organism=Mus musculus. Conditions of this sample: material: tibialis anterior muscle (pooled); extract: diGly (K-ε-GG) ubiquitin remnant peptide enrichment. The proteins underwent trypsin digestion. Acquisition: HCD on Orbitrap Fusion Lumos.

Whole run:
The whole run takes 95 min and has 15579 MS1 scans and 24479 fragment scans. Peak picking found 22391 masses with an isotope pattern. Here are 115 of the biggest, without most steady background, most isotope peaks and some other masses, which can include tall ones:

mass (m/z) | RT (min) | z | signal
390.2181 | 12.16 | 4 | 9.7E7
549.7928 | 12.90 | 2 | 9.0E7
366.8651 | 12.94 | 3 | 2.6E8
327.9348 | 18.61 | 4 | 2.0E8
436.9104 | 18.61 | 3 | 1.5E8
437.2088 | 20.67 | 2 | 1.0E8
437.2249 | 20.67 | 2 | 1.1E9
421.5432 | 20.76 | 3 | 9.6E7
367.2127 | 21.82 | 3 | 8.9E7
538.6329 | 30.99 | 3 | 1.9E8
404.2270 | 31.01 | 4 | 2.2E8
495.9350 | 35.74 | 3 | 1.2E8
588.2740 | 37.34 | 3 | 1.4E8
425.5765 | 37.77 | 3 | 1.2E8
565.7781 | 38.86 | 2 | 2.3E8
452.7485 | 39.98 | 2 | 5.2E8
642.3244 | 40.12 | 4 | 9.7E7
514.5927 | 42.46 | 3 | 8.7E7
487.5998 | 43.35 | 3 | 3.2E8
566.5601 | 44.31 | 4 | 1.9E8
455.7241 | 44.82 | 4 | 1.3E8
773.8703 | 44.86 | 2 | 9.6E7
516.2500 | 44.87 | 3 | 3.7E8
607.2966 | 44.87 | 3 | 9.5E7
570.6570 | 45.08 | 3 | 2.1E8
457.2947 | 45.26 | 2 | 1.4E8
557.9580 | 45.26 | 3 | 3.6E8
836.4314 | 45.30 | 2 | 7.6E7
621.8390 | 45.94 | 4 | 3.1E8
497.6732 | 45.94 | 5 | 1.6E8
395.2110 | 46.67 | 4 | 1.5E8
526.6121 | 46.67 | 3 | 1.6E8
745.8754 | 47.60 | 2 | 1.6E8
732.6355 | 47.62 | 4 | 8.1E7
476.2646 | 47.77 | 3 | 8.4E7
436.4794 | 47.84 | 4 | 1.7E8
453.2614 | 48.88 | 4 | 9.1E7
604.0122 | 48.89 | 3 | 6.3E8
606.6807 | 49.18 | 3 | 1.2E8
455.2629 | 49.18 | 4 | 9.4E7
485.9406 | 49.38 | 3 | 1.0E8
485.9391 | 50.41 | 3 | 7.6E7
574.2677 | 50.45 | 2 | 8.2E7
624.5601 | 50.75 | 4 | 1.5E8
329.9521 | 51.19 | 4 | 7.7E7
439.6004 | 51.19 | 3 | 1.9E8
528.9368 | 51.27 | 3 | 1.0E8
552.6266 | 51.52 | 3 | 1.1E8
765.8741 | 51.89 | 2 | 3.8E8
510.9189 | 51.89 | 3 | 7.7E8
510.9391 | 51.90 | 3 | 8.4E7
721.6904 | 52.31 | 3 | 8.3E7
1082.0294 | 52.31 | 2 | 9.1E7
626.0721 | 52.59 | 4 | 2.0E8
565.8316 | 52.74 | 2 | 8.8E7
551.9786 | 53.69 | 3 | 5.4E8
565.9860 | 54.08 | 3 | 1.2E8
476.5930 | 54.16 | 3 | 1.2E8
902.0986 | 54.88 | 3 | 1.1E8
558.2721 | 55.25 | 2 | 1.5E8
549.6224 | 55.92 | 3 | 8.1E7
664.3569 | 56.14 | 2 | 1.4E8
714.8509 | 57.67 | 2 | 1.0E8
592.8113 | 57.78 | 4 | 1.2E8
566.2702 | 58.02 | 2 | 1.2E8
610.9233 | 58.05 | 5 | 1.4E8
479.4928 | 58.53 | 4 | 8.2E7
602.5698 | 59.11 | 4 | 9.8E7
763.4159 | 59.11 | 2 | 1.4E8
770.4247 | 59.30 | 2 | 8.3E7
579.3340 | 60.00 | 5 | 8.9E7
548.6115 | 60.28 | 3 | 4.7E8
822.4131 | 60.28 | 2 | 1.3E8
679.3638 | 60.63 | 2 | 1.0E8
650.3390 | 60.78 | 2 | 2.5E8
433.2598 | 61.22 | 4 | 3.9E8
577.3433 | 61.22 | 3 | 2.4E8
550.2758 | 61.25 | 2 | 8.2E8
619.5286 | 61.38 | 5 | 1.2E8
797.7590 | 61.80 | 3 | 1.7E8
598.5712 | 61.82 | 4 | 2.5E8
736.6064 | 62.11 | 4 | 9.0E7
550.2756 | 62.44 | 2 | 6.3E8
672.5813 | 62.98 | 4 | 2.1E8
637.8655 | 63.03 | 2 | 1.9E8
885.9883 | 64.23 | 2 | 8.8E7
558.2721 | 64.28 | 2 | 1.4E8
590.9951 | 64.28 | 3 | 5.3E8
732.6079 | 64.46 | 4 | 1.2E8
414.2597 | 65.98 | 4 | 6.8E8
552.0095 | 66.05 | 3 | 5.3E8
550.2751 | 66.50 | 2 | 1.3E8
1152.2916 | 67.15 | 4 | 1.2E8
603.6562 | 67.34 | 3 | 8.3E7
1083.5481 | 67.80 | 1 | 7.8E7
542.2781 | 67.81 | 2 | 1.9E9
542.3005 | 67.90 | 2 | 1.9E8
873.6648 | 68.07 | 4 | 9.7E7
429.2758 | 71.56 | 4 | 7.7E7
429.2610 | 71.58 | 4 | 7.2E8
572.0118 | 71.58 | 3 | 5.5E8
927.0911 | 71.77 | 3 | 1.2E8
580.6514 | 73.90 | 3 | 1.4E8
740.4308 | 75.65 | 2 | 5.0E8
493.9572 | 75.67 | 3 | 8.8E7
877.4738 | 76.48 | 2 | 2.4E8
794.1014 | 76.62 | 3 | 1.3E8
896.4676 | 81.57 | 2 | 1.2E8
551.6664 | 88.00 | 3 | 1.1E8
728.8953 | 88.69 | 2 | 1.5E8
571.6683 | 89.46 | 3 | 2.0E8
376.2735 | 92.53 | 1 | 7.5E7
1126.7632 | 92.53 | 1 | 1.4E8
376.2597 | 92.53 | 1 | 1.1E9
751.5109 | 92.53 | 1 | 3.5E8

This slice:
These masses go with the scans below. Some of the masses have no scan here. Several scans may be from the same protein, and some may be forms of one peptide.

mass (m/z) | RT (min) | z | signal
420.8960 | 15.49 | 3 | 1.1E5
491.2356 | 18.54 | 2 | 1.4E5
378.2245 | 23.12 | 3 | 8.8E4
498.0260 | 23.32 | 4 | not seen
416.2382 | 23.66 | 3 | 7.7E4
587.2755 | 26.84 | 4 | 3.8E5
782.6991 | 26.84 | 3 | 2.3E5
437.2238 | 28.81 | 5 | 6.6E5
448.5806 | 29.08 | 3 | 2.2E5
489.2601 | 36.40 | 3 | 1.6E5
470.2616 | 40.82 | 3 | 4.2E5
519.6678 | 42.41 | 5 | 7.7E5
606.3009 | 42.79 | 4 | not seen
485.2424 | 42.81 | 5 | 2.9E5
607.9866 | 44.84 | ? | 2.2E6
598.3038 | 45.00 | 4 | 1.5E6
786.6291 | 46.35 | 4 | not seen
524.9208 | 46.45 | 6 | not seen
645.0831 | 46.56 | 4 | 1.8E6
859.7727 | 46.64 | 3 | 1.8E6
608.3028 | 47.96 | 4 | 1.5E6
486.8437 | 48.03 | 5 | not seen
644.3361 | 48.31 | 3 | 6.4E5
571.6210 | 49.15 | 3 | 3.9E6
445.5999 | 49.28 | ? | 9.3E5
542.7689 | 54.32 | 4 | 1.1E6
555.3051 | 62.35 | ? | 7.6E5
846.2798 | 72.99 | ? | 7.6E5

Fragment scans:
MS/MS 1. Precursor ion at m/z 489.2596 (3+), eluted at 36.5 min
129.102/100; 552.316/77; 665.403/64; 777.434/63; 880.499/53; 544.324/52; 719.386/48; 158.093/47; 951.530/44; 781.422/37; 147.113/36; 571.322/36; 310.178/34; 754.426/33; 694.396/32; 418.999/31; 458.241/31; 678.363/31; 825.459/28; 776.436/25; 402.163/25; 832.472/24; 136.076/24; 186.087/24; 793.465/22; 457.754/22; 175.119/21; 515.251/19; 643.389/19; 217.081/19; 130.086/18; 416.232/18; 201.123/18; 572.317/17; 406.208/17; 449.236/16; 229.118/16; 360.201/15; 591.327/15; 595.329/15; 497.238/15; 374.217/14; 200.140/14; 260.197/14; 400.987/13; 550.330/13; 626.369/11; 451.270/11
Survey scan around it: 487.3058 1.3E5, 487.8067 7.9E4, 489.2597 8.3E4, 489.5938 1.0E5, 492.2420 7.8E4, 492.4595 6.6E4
Labelled peaks: y1 at 147.11, y2 at 310.18, y3 at 552.32, y4 at 665.40, y5 at 793.47, y6 at 880.50, y7 at 951.53, b2 at 186.09, b4 at 402.16, b5 at 515.25, y1-H2O at 129.10, y1-NH3 at 130.09, y5-NH3 at 776.44, b5-H2O at 497.24, a2 at 158.09, int(SQIK(+114.04)) at 571.32, imm(Y) at 136.08
Putative peptide: NATDIASQIK(+114.04)YK
Certainty: high, 99%
Protein: Nebulin (Neb, A0A571BF58)
Probable co-eluting peptide: TRPTVAAGAVGLAQR [z=3] - y1 at 175.12, y3 at 374.22, y5 at 544.32, b6 at 626.37, y6 at 643.39, b8 at 754.43, b9 at 825.46

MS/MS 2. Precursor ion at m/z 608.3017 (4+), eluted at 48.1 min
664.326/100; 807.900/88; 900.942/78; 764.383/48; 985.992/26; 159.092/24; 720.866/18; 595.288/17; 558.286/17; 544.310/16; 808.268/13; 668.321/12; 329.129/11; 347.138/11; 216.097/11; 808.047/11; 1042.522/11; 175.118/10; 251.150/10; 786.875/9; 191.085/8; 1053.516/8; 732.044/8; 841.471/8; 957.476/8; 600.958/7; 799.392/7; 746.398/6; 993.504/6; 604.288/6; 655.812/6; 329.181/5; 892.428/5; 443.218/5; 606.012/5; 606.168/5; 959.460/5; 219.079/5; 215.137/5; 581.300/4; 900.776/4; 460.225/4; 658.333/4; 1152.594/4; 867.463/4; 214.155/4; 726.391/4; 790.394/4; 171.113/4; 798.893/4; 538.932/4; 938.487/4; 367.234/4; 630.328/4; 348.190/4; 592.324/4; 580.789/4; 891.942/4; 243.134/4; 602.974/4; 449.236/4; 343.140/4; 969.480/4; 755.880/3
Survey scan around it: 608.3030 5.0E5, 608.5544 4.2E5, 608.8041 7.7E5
Labelled peaks: y1 at 175.12, y3 at 449.24, y7 at 959.46, y8 2+ at 558.29, y10 2+ at 664.33, y10 3+ at 443.22, y11 2+ at 720.87, y12 2+ at 764.38, y13 2+ at 807.90, y13 3+ at 538.93, y14 2+ at 900.94, y14 3+ at 600.96, y15 2+ at 957.48, y16 2+ at 985.99, y17 2+ at 1042.52, b2 at 219.08, b3 at 347.14, b4 at 460.23, b6 at 630.33, y10-NH3 2+ at 655.81, y12-NH3 2+ at 755.88, y13-H2O 2+ at 798.89, y14-H2O 2+ at 891.94, y14-NH3 2+ at 892.43, b3-H2O at 329.13, b7-NH3 at 799.39, a2 at 191.09, int(LG) at 171.11, int(SQ) at 216.10, int(SQL) at 329.18, imm(W) at 159.09
Putative peptide: MSQLGIWSSIPDRPEHFHHR
Certainty: high, 99%
Protein: Nebulin (Neb, A0A571BF58)

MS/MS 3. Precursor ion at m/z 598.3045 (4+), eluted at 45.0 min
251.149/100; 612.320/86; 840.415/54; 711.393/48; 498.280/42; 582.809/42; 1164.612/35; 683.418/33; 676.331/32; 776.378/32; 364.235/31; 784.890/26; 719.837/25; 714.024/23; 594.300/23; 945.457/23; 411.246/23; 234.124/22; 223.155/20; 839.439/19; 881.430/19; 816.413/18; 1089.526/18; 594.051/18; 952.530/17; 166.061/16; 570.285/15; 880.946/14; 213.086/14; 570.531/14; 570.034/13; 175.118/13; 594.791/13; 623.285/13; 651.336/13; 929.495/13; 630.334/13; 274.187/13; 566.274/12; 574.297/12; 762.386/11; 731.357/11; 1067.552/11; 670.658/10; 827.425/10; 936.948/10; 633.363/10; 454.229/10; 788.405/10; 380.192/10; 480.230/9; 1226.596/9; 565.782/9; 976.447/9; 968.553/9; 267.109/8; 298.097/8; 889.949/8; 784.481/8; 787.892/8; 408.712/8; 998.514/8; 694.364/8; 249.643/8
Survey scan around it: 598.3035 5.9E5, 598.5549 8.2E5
Labelled peaks: y1 at 175.12, y2 at 274.19, y3 at 411.25, y4 at 498.28, y4 2+ at 249.64, y5 at 612.32, y6 at 711.39, y7 at 839.44, y8 at 952.53, y9 at 1067.55, y10 at 1164.61, y10 2+ at 582.81, y11 2+ at 651.34, y12 2+ at 731.36, y13 2+ at 787.89, y14 2+ at 880.95, y15 2+ at 945.46, y16 3+ at 676.33, y17 3+ at 714.02, y18 4+ at 570.03, b2 at 251.15, b3 at 364.24, b5 at 630.33, b6 at 816.41, b6 2+ at 408.71, b7 at 929.50, b8 at 1089.53, b9 at 1226.60, b11 2+ at 719.84, b11 3+ at 480.23, b12 2+ at 776.38, b13 2+ at 840.42, b14 2+ at 889.95, y5-H2O at 594.30, y6-NH3 at 694.36, y10-NH3 2+ at 574.30, y15-NH3 2+ at 936.95, b14-NH3 2+ at 881.43, a2 at 223.16, precursor-NH3 4+ at 594.05, int(PD) at 213.09, int(HE) at 267.11, int(C(+57.02)H) at 298.10, int(LHE) at 380.19, int(PDLQ) at 454.23, int(LHEW) at 566.27, y18 4+ isotope at 570.29, y18 4+ 2nd isotope at 570.53
Putative peptide: LHLHEWIC(+57.02)HPDLQVNSHVR
Certainty: high, 99%
Protein: Nebulin (Neb, A0A571BF58)

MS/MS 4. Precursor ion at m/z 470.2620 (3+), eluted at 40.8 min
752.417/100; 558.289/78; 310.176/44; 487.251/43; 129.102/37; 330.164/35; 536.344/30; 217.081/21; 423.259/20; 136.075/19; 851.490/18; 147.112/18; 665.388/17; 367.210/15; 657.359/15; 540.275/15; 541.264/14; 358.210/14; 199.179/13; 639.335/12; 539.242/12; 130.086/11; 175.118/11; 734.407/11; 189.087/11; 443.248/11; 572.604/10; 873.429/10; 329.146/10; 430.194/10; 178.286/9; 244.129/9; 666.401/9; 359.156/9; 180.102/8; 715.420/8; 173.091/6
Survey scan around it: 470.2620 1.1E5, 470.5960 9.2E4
Labelled peaks: y1 at 147.11, y2 at 310.18, y3 at 423.26, y4 at 536.34, y5 at 665.39, y6 at 752.42, y7 at 851.49, b3 at 358.21, b4 at 487.25, b4 2+ at 244.13, b5 at 558.29, b6 at 657.36, b8 at 873.43, y1-H2O at 129.10, y1-NH3 at 130.09, y6-H2O at 734.41, b5-H2O at 540.28, b5-NH3 at 541.26, int(SE-CO) at 189.09, int(SE) at 217.08, int(QEA) at 329.15, int(SEL) at 330.16, int(TQE) at 359.16, int(TQEA) at 430.19, int(SELI) at 443.25, imm(Y) at 136.08
Putative peptide: KTQEAVSELIYK
Certainty: high, 99%
Protein: Nebulin (Neb, A0A571BF58)

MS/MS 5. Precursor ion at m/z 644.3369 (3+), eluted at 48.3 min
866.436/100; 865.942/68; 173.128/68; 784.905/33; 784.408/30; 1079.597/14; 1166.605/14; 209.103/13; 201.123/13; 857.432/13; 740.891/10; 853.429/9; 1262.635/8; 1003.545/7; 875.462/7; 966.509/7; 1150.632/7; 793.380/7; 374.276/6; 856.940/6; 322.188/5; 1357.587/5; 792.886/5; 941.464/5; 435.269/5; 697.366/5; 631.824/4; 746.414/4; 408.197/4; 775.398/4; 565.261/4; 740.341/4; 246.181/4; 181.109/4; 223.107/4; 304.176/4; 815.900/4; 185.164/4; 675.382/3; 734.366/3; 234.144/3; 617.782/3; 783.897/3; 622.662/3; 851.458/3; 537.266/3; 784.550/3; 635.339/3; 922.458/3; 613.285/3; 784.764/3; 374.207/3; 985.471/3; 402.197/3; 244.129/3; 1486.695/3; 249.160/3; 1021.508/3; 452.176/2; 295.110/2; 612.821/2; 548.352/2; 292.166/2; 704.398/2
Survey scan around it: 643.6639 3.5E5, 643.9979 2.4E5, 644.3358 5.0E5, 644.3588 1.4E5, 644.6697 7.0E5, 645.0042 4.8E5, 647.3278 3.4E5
Labelled peaks: y2 at 246.18, y3 at 374.28, y5 at 675.38, y6 at 746.41, y7 at 875.46, y8 at 1003.55, y9 at 1166.61, y12 2+ at 740.89, y13 2+ at 784.41, y14 2+ at 865.94, b2 at 201.12, y13-H2O 2+ at 775.40, y14-H2O 2+ at 856.94, y14-NH3 2+ at 857.43, a2 at 173.13, int(DK) at 244.13, int(YK) at 292.17, int(SSNI) at 402.20, int(YSSN) at 452.18, y13 2+ isotope at 784.91
Putative peptide: SLYSSNIYKEAWDKVK
Certainty: high, 99%
Protein: Nebulin (Neb, A0A571BF58)
Probable co-eluting peptide: HALIIYDDLSK [z=2] - b2 at 209.10, y2 at 234.14, b3 at 322.19, b4 at 435.27, b5 at 548.35, y6 at 740.34, y7 at 853.43, y8 at 966.51, y9 at 1079.60, y10 at 1150.63

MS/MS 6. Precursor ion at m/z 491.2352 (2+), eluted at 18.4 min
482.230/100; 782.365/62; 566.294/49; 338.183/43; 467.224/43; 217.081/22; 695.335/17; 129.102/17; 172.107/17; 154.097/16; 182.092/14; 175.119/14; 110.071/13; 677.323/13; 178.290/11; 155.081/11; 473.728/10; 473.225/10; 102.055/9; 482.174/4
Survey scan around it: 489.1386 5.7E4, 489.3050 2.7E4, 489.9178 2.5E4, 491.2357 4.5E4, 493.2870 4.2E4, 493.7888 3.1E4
Labelled peaks: y1 at 175.12, y2 at 338.18, y3 at 467.22, y4 at 566.29, y5 at 695.34, y6 at 782.37, y5-H2O at 677.32, b2-H2O at 182.09, a2 at 172.11, precursor-H2O 2+ at 482.23, int(SE) at 217.08, imm(E) at 102.06
Putative peptide: QASEVEYR
Certainty: high, 99%
Protein: Nebulin (Neb, A0A571BF58)

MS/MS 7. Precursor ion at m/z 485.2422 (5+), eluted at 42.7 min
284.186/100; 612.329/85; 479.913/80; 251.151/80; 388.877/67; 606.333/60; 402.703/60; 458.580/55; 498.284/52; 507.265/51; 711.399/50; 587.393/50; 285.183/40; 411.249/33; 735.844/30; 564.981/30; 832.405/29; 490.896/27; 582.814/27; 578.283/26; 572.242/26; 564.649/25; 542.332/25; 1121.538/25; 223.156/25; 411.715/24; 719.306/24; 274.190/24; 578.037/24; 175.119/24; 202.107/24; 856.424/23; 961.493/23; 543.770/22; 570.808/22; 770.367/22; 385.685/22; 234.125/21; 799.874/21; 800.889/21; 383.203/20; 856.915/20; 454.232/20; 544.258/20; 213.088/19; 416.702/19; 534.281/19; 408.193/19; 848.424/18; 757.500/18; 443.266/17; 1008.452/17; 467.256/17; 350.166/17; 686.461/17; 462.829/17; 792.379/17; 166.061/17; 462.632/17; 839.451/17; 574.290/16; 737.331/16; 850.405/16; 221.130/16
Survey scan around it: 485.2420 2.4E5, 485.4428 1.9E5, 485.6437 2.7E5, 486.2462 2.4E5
Against scan 3, this peptide measures about 31.99 Da heavier. Recurring here: scan 3's y1, y2, y3, y4, y5, y6, y7 and y10 2+. Shifted by that mass, divided by the ion's charge: that scan's b7 to 961.49, b11 2+ to 735.84, b11 3+ to 490.90, b12 2+ to 792.38, b13 2+ to 856.42.
Labelled peaks: y1 at 175.12, y2 at 274.19, y3 at 411.25, y4 at 498.28, y5 at 612.33, y6 at 711.40, y7 at 839.45, y9 2+ at 534.28, y10 2+ at 582.81, y10 3+ at 388.88, y18 3+ at 770.37, b2 at 251.15, b6 at 848.42, b7 at 961.49, b8 at 1121.54, b11 2+ at 735.84, b11 3+ at 490.90, b12 2+ at 792.38, b13 2+ at 856.42, y7-NH3 2+ at 411.72, y10-NH3 2+ at 574.29, a2 at 223.16, int(PDLQ) at 454.23
Putative peptide: LHLHEW(+31.99)IC(+57.02)HPDLQVNSHVR
Certainty: fairly high, 85%
Protein: Nebulin (Neb, A0A571BF58)

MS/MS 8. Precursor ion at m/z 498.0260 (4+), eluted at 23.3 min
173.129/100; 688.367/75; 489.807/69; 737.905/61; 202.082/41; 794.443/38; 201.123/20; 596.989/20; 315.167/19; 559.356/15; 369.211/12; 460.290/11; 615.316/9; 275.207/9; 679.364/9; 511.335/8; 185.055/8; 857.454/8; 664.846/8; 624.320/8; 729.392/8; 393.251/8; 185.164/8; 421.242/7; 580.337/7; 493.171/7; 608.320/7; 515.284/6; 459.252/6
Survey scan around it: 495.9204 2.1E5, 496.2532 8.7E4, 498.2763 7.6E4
Labelled peaks: y2 at 275.21, y4 at 511.34, y9 2+ at 580.34, y11 2+ at 688.37, y11 3+ at 459.25, y12 2+ at 737.91, y13 2+ at 794.44, y15 3+ at 596.99, b2 at 201.12, b5 at 515.28, y11-H2O 2+ at 679.36, y12-NH3 2+ at 729.39, a2 at 173.13, int(SN) at 202.08, int(SNL) at 315.17
Putative peptide: TVSNLVSENKYKDHVKK
Certainty: fairly high, 90%
Protein: Nebulin (Neb, A0A571BF58)

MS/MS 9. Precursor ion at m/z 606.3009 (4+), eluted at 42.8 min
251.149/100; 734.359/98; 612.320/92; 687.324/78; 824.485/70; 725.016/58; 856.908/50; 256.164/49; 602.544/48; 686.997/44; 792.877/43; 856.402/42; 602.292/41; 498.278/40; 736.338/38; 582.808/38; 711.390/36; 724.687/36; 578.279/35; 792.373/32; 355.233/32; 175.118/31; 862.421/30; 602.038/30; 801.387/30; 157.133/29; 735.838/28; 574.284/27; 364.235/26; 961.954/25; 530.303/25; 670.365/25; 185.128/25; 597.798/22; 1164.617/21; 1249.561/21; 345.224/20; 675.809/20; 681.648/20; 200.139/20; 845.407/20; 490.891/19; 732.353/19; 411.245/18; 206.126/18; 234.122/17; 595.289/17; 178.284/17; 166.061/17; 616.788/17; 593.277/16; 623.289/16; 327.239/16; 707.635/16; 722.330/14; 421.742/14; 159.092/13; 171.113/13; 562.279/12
Same neutral mass as scan 7, at another charge and at about the same time. The peaks in common include scan 7's b11 3+, b12 2+, y1, y3, y4, y5, y6 and y10 2+.
Labelled peaks: y1 at 175.12, y3 at 411.25, y3 2+ at 206.13, y4 at 498.28, y5 at 612.32, y6 at 711.39, y10 at 1164.62, y10 2+ at 582.81, y16 3+ at 687.00, y17 3+ at 724.69, b2 at 251.15, b3 at 364.24, b11 2+ at 735.84, b11 3+ at 490.89, b12 2+ at 792.37, b13 2+ at 856.40, y5-NH3 at 595.29, precursor-NH3 4+ at 602.04, imm(W) at 159.09, precursor-NH3 4+ isotope at 602.29, precursor-NH3 4+ 2nd isotope at 602.54, y17 3+ isotope at 725.02, b11 2+ isotope at 736.34, b12 2+ isotope at 792.88, b13 2+ isotope at 856.91
Putative peptide: LHLHEW(+31.99)IC(+57.02)HPDLQVNSHVR
Certainty: medium, 80%
Protein: Nebulin (Neb, A0A571BF58), if the peptide is right

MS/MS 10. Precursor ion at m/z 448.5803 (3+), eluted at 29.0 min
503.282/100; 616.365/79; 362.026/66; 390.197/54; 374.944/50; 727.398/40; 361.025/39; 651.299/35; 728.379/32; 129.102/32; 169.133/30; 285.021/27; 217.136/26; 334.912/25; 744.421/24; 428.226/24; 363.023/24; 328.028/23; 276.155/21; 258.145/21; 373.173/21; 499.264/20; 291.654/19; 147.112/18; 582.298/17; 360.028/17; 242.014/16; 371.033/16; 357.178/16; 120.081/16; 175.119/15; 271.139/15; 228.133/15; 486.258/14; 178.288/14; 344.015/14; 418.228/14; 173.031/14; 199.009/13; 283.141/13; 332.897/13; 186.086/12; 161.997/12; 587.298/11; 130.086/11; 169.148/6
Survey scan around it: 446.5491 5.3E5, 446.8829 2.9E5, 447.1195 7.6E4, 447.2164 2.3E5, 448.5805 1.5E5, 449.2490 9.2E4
Labelled peaks: y1 at 147.11, y2 at 276.16, y3 at 390.20, y4 at 503.28, y5 at 616.37, y6 at 744.42, b3 at 428.23, b4 at 499.26, y1-H2O at 129.10, y1-NH3 at 130.09, y2-H2O at 258.15, y3-NH3 at 373.17, y4-NH3 at 486.26, y6-NH3 at 727.40, b5-H2O at 582.30, b5-H2O 2+ at 291.65, int(NA) at 186.09, int(LN) at 228.13, int(LNE) at 357.18
Putative peptide: AK(+114.04)NATQILNEK
Certainty: high, 99%
Protein: Nebulin (Neb, A0A571BF58)

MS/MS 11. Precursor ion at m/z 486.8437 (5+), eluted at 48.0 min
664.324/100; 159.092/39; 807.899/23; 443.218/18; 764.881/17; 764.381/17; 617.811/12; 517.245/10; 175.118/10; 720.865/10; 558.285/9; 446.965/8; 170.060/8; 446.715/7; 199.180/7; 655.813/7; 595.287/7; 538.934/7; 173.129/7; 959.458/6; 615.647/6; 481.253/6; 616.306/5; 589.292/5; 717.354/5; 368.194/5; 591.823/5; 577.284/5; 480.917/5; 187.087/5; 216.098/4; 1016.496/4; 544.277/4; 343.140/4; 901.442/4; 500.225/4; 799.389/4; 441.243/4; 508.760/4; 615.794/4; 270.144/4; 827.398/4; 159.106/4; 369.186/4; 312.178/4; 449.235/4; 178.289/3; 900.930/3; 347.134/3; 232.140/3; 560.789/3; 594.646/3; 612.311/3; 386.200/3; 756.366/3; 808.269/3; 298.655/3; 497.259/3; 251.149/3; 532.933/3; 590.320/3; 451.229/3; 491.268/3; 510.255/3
The same neutral mass as scan 2, in a different charge state and at about the same time. Recurring here: scan 2's y8 2+, y10 2+, y10 3+, y11 2+, y12 2+, y13 2+, y13 3+ and y14 2+.
Labelled peaks: y1 at 175.12, y2 at 312.18, y3 at 449.24, y4 2+ at 298.66, y7 at 959.46, y8 2+ at 558.29, y9 2+ at 615.79, y10 2+ at 664.32, y10 3+ at 443.22, y11 2+ at 720.87, y11 3+ at 480.92, y12 2+ at 764.38, y13 2+ at 807.90, y13 3+ at 538.93, y14 2+ at 900.93, b3 at 347.13, b5 at 517.25, b16 3+ at 612.31, y10-NH3 2+ at 655.81, b5-NH3 at 500.23, b7-NH3 at 799.39, int(SQ) at 216.10, int(PDR) at 369.19, int(SQLG) at 386.20, int(PDRPE) at 595.29, imm(W) at 159.09, y11 3+ isotope at 481.25, y12 2+ isotope at 764.88
Putative peptide: MSQLGIWSSIPDRPEHFHHR
Certainty: high, 99%
Protein: Nebulin (Neb, A0A571BF58)

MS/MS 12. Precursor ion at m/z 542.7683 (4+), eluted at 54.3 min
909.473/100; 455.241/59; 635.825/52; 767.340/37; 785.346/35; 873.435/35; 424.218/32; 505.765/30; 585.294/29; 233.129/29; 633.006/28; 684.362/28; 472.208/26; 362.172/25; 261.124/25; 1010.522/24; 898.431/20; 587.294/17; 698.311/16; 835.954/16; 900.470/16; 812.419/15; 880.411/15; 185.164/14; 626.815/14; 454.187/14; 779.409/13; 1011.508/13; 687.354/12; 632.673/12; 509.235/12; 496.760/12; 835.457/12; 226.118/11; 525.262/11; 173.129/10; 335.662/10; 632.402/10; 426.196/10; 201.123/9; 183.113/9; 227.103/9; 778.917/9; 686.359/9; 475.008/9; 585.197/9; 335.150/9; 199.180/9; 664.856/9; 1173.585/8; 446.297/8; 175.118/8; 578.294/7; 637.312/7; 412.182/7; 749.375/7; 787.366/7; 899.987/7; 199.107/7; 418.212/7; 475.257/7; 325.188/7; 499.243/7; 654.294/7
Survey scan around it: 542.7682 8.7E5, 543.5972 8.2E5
Labelled peaks: y1 at 175.12, y2 at 335.15, y3 at 472.21, y4 at 585.29, y5 at 684.36, y6 at 812.42, y7 at 909.47, y7 2+ at 455.24, y8 at 1010.52, y8 2+ at 505.77, y9 at 1173.59, y9 2+ at 587.29, y10 2+ at 635.83, y10 3+ at 424.22, b4 at 454.19, b6 at 698.31, b7 at 785.35, b8 at 898.43, y8-H2O 2+ at 496.76, y9-H2O 2+ at 578.29, y10-H2O 2+ at 626.82, b7-H2O at 767.34, b8-H2O at 880.41, a4 at 426.20, int(IS-CO) at 173.13, int(IS-H2O) at 183.11, int(TP) at 199.11, int(IS) at 201.12, int(PQ) at 226.12, int(PY-CO) at 233.13, int(PY) at 261.12, int(PQV) at 325.19, int(PYT) at 362.17, int(LPYT) at 475.26
Putative peptide: MQGHMISLPYTPQVLHC(+57.02)R
Certainty: high, 99%
Protein: Nebulin (Neb, A0A571BF58)

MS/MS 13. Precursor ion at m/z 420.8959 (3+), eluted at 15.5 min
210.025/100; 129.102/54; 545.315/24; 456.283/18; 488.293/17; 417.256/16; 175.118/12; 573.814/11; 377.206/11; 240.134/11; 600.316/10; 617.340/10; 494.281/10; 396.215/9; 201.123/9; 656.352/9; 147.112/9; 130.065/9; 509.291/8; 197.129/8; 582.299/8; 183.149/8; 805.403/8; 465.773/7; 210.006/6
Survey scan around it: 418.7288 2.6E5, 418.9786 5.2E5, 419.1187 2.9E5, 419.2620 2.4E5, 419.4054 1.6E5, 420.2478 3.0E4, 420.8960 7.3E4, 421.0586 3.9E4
Labelled peaks: y1 at 175.12, y2 at 417.26, y3 at 545.32, y5 at 805.40, b4 at 456.28, y4-H2O at 656.35
Putative peptide: KVVEMEQK(+114.04)R
Certainty: high, 99%
Protein: Nebulin (Neb, A0A571BF58)

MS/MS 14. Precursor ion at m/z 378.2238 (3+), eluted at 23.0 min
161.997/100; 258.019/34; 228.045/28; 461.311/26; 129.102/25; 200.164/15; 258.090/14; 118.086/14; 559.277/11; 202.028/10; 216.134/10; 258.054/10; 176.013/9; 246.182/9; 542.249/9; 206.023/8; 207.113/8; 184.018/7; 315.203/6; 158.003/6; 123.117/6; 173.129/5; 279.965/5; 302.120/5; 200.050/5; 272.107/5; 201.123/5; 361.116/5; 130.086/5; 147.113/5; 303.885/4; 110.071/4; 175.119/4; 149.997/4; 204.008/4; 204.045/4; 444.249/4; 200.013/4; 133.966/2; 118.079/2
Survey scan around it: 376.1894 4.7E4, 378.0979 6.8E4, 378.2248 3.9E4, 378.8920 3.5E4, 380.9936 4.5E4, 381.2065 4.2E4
Labelled peaks: y1 at 147.11, y2 at 246.18, y4 at 461.31, b4 at 444.25, b5 at 559.28, y1-H2O at 129.10, y1-NH3 at 130.09, b5-NH3 at 542.25
Putative peptide: KVTDDISKVK
Certainty: fairly high, 90%
Protein: Nebulin (Neb, A0A571BF58)

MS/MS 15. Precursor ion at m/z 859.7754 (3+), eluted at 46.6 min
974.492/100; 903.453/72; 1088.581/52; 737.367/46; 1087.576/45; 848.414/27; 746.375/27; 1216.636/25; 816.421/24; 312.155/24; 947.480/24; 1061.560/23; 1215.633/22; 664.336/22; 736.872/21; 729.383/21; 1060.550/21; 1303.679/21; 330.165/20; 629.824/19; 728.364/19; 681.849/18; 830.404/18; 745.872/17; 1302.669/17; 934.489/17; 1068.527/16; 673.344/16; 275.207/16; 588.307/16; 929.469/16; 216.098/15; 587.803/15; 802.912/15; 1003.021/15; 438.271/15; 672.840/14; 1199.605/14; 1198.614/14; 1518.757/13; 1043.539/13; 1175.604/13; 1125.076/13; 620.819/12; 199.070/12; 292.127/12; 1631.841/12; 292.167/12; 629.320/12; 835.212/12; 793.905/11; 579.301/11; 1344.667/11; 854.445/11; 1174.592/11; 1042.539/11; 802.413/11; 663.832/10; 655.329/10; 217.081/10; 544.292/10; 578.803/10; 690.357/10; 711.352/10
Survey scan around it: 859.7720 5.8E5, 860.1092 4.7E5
Labelled peaks: y2 at 275.21, y3 at 438.27, y5 at 729.38, y6 at 816.42, y7 at 903.45, y8 at 974.49, y9 at 1087.58, y9 2+ at 544.29, y10 at 1215.63, y11 at 1302.67, b2 at 217.08, b3 at 330.17, b6 at 711.35, b7 at 848.41, b8 at 947.48, b9 at 1060.55, b10 at 1174.59, b10 2+ at 587.80, b12 2+ at 681.85, b13 2+ at 745.87, b14 2+ at 802.41, y10-NH3 at 1198.61, b2-H2O at 199.07, b3-H2O at 312.16, b7-H2O at 830.40, b8-H2O at 929.47, b9-H2O at 1042.54, b10-H2O 2+ at 578.80, b11-H2O 2+ at 629.32, b12-H2O at 1344.67, b12-H2O 2+ at 672.84, b13-H2O 2+ at 736.87, b13-NH3 2+ at 737.37, b14-NH3 2+ at 793.91, int(NT) at 216.10, int(YQ) at 292.13, int(YK) at 292.17, b10-H2O 2+ isotope at 579.30, b10 2+ isotope at 588.31, b12-H2O 2+ isotope at 673.34, b13 2+ isotope at 746.38, b14 2+ isotope at 802.91, b9-H2O isotope at 1043.54, b9 isotope at 1061.56, y9 isotope at 1088.58, b10 isotope at 1175.60, y10 isotope at 1216.64, y11 isotope at 1303.68
Putative peptide: ESLIMHHVLNTSQLASSYQYKK
Certainty: high, 99%
Protein: Nebulin (Neb, A0A571BF58)

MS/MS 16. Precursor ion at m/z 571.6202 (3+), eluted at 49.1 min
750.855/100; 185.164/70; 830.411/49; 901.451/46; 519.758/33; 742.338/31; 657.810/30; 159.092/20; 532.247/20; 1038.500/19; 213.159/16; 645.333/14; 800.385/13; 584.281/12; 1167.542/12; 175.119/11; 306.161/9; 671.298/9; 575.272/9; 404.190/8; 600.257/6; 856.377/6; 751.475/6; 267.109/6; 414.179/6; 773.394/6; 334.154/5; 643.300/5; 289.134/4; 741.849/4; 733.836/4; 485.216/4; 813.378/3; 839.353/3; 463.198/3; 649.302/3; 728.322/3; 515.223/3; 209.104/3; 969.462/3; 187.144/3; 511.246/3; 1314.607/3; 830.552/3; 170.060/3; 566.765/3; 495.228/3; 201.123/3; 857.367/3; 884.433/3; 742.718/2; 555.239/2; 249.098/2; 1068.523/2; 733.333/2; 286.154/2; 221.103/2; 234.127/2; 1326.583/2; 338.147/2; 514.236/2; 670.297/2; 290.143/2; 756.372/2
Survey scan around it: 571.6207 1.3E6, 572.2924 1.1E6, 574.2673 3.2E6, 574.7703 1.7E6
Labelled peaks: y1 at 175.12, y2 at 290.14, y3 at 404.19, y4 at 532.25, y5 at 645.33, y6 at 773.39, y7 at 830.41, y8 at 901.45, y9 at 1038.50, y9 2+ at 519.76, y10 at 1167.54, y10 2+ at 584.28, y11 at 1314.61, y11 2+ at 657.81, y12 2+ at 750.86, y13 2+ at 800.39, b2 at 213.16, b9 at 1068.52, y4-H2O at 514.24, y4-NH3 at 515.22, y6-NH3 at 756.37, y7-NH3 at 813.38, y8-NH3 at 884.43, y9-NH3 2+ at 511.25, y10-H2O 2+ at 575.27, y11-NH3 2+ at 649.30, y12-H2O 2+ at 741.85, y12-NH3 2+ at 742.34, a2 at 185.16, int(HA) at 209.10, int(EH-H2O) at 249.10, int(EH) at 267.11, int(VW) at 286.15, int(WF-CO) at 306.16, int(WF) at 334.15, int(EHA) at 338.15, int(FEH) at 414.18, int(WFE) at 463.20, int(FEHA) at 485.22, int(WFEH) at 600.26, imm(W) at 159.09
Putative peptide: LVWFEHAGQIQNDR
Certainty: high, 99%
Protein: Nebulin (Neb, A0A571BF58)

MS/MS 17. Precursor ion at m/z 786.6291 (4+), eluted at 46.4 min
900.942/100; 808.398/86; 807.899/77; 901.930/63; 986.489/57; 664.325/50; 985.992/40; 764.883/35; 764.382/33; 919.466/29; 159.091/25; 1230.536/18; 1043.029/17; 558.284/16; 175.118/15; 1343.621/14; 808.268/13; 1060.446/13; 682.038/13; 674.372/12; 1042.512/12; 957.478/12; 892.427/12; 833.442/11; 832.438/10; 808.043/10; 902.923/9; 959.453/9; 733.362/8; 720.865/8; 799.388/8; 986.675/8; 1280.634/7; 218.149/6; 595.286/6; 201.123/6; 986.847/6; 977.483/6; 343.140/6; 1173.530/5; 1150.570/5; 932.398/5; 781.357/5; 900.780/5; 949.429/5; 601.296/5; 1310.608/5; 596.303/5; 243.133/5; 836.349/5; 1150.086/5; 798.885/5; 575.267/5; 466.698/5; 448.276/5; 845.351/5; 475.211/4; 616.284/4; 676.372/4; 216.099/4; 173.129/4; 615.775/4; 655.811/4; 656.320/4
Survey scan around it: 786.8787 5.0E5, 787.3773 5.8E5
Relative to scan 11, the neutral mass is about 713.31 Da heavier. The peaks in common include scan 11's y1, y7, y8 2+, y10 2+, y11 2+, y12 2+, y13 2+ and y14 2+. Moved by the same mass: scan 11's b3 to 1060.45 (b8 here), b5 to 1230.54 (b10 here).
Labelled peaks: y1 at 175.12, y4 at 596.30, y5 at 733.36, y7 at 959.45, y8 2+ at 558.28, y10 2+ at 664.33, y11 2+ at 720.87, y12 2+ at 764.38, y13 2+ at 807.90, y14 2+ at 900.94, y15 2+ at 957.48, y16 2+ at 985.99, y17 2+ at 1042.51, y19 2+ at 1150.09, b6 at 845.35, b7 at 932.40, b7 2+ at 466.70, b8 at 1060.45, b9 at 1173.53, b10 at 1230.54, b10 2+ at 615.78, b11 at 1343.62, y10-NH3 at 1310.61, y10-NH3 2+ at 655.81, y13-H2O 2+ at 798.89, y13-NH3 2+ at 799.39, y14-NH3 2+ at 892.43, y16-NH3 2+ at 977.48, b6-CH4SO at 781.36, int(SI-CO) at 173.13, int(SI) at 201.12, int(SQ) at 216.10, int(PDRPE) at 595.29, imm(W) at 159.09, y12 2+ isotope at 764.88, y13 2+ isotope at 808.40, y16 2+ isotope at 986.49
Putative peptide: YKENYM(+15.99)SQLGIWSSIPDRPEHFHHR
Certainty: high, 99%
Protein: Nebulin (Neb, A0A571BF58)

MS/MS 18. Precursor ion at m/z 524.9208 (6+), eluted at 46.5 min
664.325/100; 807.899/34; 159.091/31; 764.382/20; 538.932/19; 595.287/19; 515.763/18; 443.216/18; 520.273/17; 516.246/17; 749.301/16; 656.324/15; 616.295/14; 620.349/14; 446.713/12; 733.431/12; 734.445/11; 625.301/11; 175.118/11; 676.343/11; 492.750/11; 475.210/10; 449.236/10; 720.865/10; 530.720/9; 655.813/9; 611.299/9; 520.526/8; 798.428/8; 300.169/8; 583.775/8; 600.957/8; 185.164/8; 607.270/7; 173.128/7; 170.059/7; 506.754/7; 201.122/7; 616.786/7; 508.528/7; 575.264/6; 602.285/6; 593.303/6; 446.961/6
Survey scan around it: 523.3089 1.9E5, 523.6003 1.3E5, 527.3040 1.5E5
Labelled peaks: y1 at 175.12, y3 at 449.24, y10 2+ at 664.33, y10 3+ at 443.22, y11 2+ at 720.87, y12 2+ at 764.38, y13 2+ at 807.90, y13 3+ at 538.93, y14 3+ at 600.96, b8 2+ at 530.72, y10-NH3 2+ at 655.81, b10-NH3 2+ at 607.27, int(SI-CO) at 173.13, int(SI) at 201.12, int(IW) at 300.17, imm(W) at 159.09
Putative peptide: YKENYM(+15.99)SQLGIWSSIPDRPEHFHHR picked at isotope +1
Certainty: fairly high, 85%
Protein: Nebulin (Neb, A0A571BF58)

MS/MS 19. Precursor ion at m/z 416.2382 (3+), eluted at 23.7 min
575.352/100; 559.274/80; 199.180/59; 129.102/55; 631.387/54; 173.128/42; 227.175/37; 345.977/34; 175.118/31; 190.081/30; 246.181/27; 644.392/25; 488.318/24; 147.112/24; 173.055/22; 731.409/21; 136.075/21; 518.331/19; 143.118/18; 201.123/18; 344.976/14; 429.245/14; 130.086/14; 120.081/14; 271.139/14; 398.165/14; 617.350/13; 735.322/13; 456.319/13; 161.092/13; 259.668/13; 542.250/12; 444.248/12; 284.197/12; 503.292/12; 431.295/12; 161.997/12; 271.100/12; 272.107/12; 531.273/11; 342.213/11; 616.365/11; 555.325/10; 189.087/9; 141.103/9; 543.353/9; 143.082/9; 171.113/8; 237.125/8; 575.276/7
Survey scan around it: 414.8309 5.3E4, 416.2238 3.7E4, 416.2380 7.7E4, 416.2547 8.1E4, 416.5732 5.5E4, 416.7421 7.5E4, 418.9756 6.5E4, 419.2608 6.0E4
Against scan 14, this peptide measures about 114.04 Da heavier. Recurring here: scan 14's b4, b5, y1 and y2. Moved by the same mass: that scan's y4 to 575.35.
Labelled peaks: y1 at 147.11, y2 at 246.18, y3 at 488.32, y4 at 575.35, b4 at 444.25, b5 at 559.27, y1-H2O at 129.10, y1-NH3 at 130.09, b5-NH3 at 542.25, b5-H2O 2+ at 271.14, int(SK(+114.04)V) at 429.25
Putative peptide: KVTDDISK(+114.04)VK
Certainty: high, 99%
Protein: Nebulin (Neb, A0A571BF58)

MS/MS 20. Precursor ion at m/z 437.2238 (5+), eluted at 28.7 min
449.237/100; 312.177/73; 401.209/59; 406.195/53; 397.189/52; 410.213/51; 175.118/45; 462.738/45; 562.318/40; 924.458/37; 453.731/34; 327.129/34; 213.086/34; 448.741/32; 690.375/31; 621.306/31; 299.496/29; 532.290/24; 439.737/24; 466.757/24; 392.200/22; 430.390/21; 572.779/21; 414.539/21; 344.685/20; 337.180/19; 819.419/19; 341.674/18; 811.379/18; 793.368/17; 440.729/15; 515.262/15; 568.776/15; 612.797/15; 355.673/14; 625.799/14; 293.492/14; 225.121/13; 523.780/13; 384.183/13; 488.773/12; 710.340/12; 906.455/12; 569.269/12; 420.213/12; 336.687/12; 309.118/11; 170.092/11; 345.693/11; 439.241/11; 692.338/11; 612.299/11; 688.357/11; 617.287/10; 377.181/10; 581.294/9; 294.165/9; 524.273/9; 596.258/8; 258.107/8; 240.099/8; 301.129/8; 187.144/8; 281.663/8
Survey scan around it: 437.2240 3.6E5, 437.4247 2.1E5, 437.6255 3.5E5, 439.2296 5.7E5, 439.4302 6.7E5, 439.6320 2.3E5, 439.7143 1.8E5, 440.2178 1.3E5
Labelled peaks: y1 at 175.12, y2 at 312.18, y3 at 449.24, y3 2+ at 225.12, y4 at 562.32, y4 2+ at 281.66, y5 at 690.38, y5 2+ at 345.69, y6 at 819.42, y7 2+ at 466.76, y8 2+ at 523.78, y9 2+ at 581.29, y10 3+ at 420.21, b4 at 410.21, b6 at 710.34, b6 2+ at 355.67, b7 at 811.38, b7 2+ at 406.20, b8 at 924.46, b8 2+ at 462.74, b10 2+ at 568.78, b11 2+ at 625.80, y2-H2O at 294.17, y5-NH3 2+ at 337.18, y6-H2O 2+ at 401.21, y8-NH3 2+ at 515.26, y9-NH3 2+ at 572.78, y10-NH3 2+ at 621.31, b4-H2O at 392.20, b7-H2O at 793.37, b7-H2O 2+ at 397.19, b8-H2O at 906.46, b8-H2O 2+ at 453.73, b11-NH3 2+ at 617.29, int(PD) at 213.09, int(EQ-H2O) at 240.10, int(EQ) at 258.11, int(HY) at 301.13, int(PDN) at 327.13
Putative peptide: SKGHYHTIPDNLEQLHHR
Certainty: high, 99%
Protein: Nebulin (Neb, A0A571BF58)

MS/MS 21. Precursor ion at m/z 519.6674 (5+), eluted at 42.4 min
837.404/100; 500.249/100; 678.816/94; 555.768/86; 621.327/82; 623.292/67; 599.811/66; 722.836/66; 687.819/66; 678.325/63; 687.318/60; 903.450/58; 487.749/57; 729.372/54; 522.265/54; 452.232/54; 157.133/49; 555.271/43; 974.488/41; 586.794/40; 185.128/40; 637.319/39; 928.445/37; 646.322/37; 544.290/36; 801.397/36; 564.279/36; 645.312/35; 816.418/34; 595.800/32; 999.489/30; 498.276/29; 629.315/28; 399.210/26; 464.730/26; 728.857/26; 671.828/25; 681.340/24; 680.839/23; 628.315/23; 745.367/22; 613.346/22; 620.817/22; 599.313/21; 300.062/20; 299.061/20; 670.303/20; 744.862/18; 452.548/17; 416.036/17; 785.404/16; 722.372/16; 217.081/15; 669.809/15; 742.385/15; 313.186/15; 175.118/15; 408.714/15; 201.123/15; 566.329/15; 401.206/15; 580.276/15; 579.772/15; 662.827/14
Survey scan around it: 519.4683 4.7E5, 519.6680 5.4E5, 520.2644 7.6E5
Labelled peaks: y4 at 566.33, y6 at 816.42, y6 2+ at 408.71, y7 at 903.45, y7 2+ at 452.23, y8 at 974.49, y8 2+ at 487.75, y9 2+ at 544.29, b2 at 217.08, b10 2+ at 595.80, b11 2+ at 646.32, b15 3+ at 564.28, y10-H2O 2+ at 599.31, y10-NH3 2+ at 599.81, b10-H2O 2+ at 586.79, b11-H2O 2+ at 637.32, b12-H2O 2+ at 680.84, b13-H2O 2+ at 744.86, b14-H2O 2+ at 801.40, b15-NH3 2+ at 837.40, int(QLA) at 313.19, b12-H2O 2+ isotope at 681.34, b13-H2O 2+ isotope at 745.37
Putative peptide: ESLIM(+15.99)HHVLNTSQLASSYQYKK picked at isotope +1
Certainty: fairly high, 85%
Protein: Nebulin (Neb, A0A571BF58)

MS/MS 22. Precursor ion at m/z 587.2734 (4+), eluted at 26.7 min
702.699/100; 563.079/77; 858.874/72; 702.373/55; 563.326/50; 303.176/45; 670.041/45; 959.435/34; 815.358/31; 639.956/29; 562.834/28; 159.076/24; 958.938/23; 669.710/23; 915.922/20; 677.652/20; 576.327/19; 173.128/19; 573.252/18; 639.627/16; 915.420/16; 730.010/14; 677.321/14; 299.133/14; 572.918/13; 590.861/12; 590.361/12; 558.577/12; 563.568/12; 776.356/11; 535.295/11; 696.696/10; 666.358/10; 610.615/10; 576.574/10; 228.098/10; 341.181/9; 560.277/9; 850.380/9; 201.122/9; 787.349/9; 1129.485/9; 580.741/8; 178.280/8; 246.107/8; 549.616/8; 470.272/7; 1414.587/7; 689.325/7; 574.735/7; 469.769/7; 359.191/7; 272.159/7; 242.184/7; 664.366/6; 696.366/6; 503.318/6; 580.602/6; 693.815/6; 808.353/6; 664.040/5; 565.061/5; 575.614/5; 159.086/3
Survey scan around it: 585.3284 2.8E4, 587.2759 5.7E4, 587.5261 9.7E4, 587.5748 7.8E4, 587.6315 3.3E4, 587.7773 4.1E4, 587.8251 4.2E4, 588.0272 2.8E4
Labelled peaks: y2 at 303.18, y5 at 560.28, y6 at 689.33, y7 at 776.36, y10 at 1129.49, y12 2+ at 693.82, y15 2+ at 815.36, y16 2+ at 858.87, y16 3+ at 572.92, y17 2+ at 915.42, y17 3+ at 610.62, y18 2+ at 958.94, y18 3+ at 639.63, y19 3+ at 677.32, y21 3+ at 730.01, b2 at 159.08, b3 at 246.11, b3-H2O at 228.10, b4-H2O at 299.13, int(SAL) at 272.16, int(SALS) at 359.19, y16 3+ isotope at 573.25, y18 3+ isotope at 639.96, y19 3+ isotope at 677.65, y17 2+ isotope at 915.92, y18 2+ isotope at 959.44
Putative peptide: SASALSISGGEEKSEHSEAADQR
Certainty: high, 99%
Protein: Nebulin (Neb, A0A571BF58)

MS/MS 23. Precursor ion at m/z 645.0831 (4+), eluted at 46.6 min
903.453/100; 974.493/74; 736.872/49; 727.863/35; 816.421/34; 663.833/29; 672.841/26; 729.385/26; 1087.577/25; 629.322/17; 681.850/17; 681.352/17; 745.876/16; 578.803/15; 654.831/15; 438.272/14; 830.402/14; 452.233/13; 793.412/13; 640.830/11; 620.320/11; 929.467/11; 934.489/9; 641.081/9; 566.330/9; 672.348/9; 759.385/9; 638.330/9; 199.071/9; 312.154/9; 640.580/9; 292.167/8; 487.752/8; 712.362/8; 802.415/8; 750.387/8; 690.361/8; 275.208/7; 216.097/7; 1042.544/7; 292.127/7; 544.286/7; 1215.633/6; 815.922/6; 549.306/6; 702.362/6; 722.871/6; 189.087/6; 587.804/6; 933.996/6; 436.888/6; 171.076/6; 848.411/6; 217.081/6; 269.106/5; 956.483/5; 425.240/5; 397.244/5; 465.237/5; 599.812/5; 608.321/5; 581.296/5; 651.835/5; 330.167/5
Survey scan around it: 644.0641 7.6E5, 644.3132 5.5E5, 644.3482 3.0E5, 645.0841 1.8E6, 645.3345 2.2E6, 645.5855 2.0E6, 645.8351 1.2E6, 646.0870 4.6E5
Same neutral mass as scan 15, in a different charge state and at about the same time. The peaks in common include scan 15's y3, y5, y6, y7, y8, y9, y9 2+ and y10.
Labelled peaks: y2 at 275.21, y3 at 438.27, y4 at 566.33, y5 at 729.39, y6 at 816.42, y7 at 903.45, y7 2+ at 452.23, y8 at 974.49, y8 2+ at 487.75, y9 at 1087.58, y9 2+ at 544.29, y10 at 1215.63, y10 2+ at 608.32, y11 2+ at 651.84, y12 2+ at 702.36, y13 2+ at 759.39, y14 2+ at 815.92, y16 2+ at 934.00, y18 3+ at 712.36, b2 at 217.08, b3 at 330.17, b7 at 848.41, b10 2+ at 587.80, b11 2+ at 638.33, b12 2+ at 681.85, b13 2+ at 745.88, b14 2+ at 802.42, y4-NH3 at 549.31, y8-H2O at 956.48, y10-NH3 2+ at 599.81, y13-H2O 2+ at 750.39, b2-H2O at 199.07, b3-H2O at 312.15, b4-H2O at 425.24, b7-H2O at 830.40, b8-H2O at 929.47, b8-H2O 2+ at 465.24, b9-H2O at 1042.54, b10-H2O 2+ at 578.80, b11-H2O 2+ at 629.32, b12-H2O 2+ at 672.84, b13-H2O 2+ at 736.87, b14-H2O 2+ at 793.41, a2 at 189.09, precursor-H2O 4+ at 640.58, precursor-NH3 4+ at 640.83, int(NT) at 216.10, int(MH) at 269.11, int(YQ) at 292.13, int(YK) at 292.17, precursor-NH3 4+ isotope at 641.08, y16 2+ isotope at 934.49
Putative peptide: ESLIMHHVLNTSQLASSYQYKK
Certainty: high, 99%
Protein: Nebulin (Neb, A0A571BF58)

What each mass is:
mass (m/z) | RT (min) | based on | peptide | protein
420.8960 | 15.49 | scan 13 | KVVEMEQK(+114.04)R | Neb
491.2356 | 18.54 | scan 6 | QASEVEYR | Neb
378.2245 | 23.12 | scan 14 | KVTDDISKVK | Neb
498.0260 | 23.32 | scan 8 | TVSNLVSENKYKDHVKK | Neb
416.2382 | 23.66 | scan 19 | KVTDDISK(+114.04)VK | Neb
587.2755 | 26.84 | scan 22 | SASALSISGGEEKSEHSEAADQR | Neb
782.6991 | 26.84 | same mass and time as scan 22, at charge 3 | SASALSISGGEEKSEHSEAADQR | Neb
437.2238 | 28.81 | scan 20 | SKGHYHTIPDNLEQLHHR | Neb
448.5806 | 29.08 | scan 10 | AK(+114.04)NATQILNEK | Neb
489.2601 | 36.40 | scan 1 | NATDIASQIK(+114.04)YK | Neb
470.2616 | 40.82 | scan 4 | KTQEAVSELIYK | Neb
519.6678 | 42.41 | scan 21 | ESLIM(+15.99)HHVLNTSQLASSYQYKK picked at isotope +1 | Neb
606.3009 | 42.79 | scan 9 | LHLHEW(+31.99)IC(+57.02)HPDLQVNSHVR (uncertain) | Neb, if the peptide is right
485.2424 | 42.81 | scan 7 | LHLHEW(+31.99)IC(+57.02)HPDLQVNSHVR | Neb
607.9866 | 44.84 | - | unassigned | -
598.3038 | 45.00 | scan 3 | LHLHEWIC(+57.02)HPDLQVNSHVR | Neb
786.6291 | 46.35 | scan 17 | YKENYM(+15.99)SQLGIWSSIPDRPEHFHHR | Neb
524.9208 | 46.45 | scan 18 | YKENYM(+15.99)SQLGIWSSIPDRPEHFHHR picked at isotope +1 | Neb
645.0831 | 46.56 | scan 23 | ESLIMHHVLNTSQLASSYQYKK | Neb
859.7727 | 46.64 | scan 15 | ESLIMHHVLNTSQLASSYQYKK | Neb
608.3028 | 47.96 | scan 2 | MSQLGIWSSIPDRPEHFHHR | Neb
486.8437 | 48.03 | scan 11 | MSQLGIWSSIPDRPEHFHHR | Neb
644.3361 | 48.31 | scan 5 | SLYSSNIYKEAWDKVK | Neb
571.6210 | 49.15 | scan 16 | LVWFEHAGQIQNDR | Neb
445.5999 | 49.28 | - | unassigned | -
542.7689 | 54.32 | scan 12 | MQGHMISLPYTPQVLHC(+57.02)R | Neb
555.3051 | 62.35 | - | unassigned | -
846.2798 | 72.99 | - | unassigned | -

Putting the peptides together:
- Scans 1, 2, 3, 4, 5, 6, 7, 8, 10, 11, 12, 13, 14, 15, 16, 17, 18, 19, 20, 21, 22 and 23: 16 peptides of Nebulin (Neb, A0A571BF58). These scans cover residues 4997-5010, 5421-5436, 5539-5557, 5770-5781, 5787-5804, 6015-6049, 6401-6417, 6513-6520, 6607-6628, 6633-6650, 6758-6768, 6798-6809, 7331-7339 and 7392-7414 of its 7523 residues. Scan 9 may belong here too.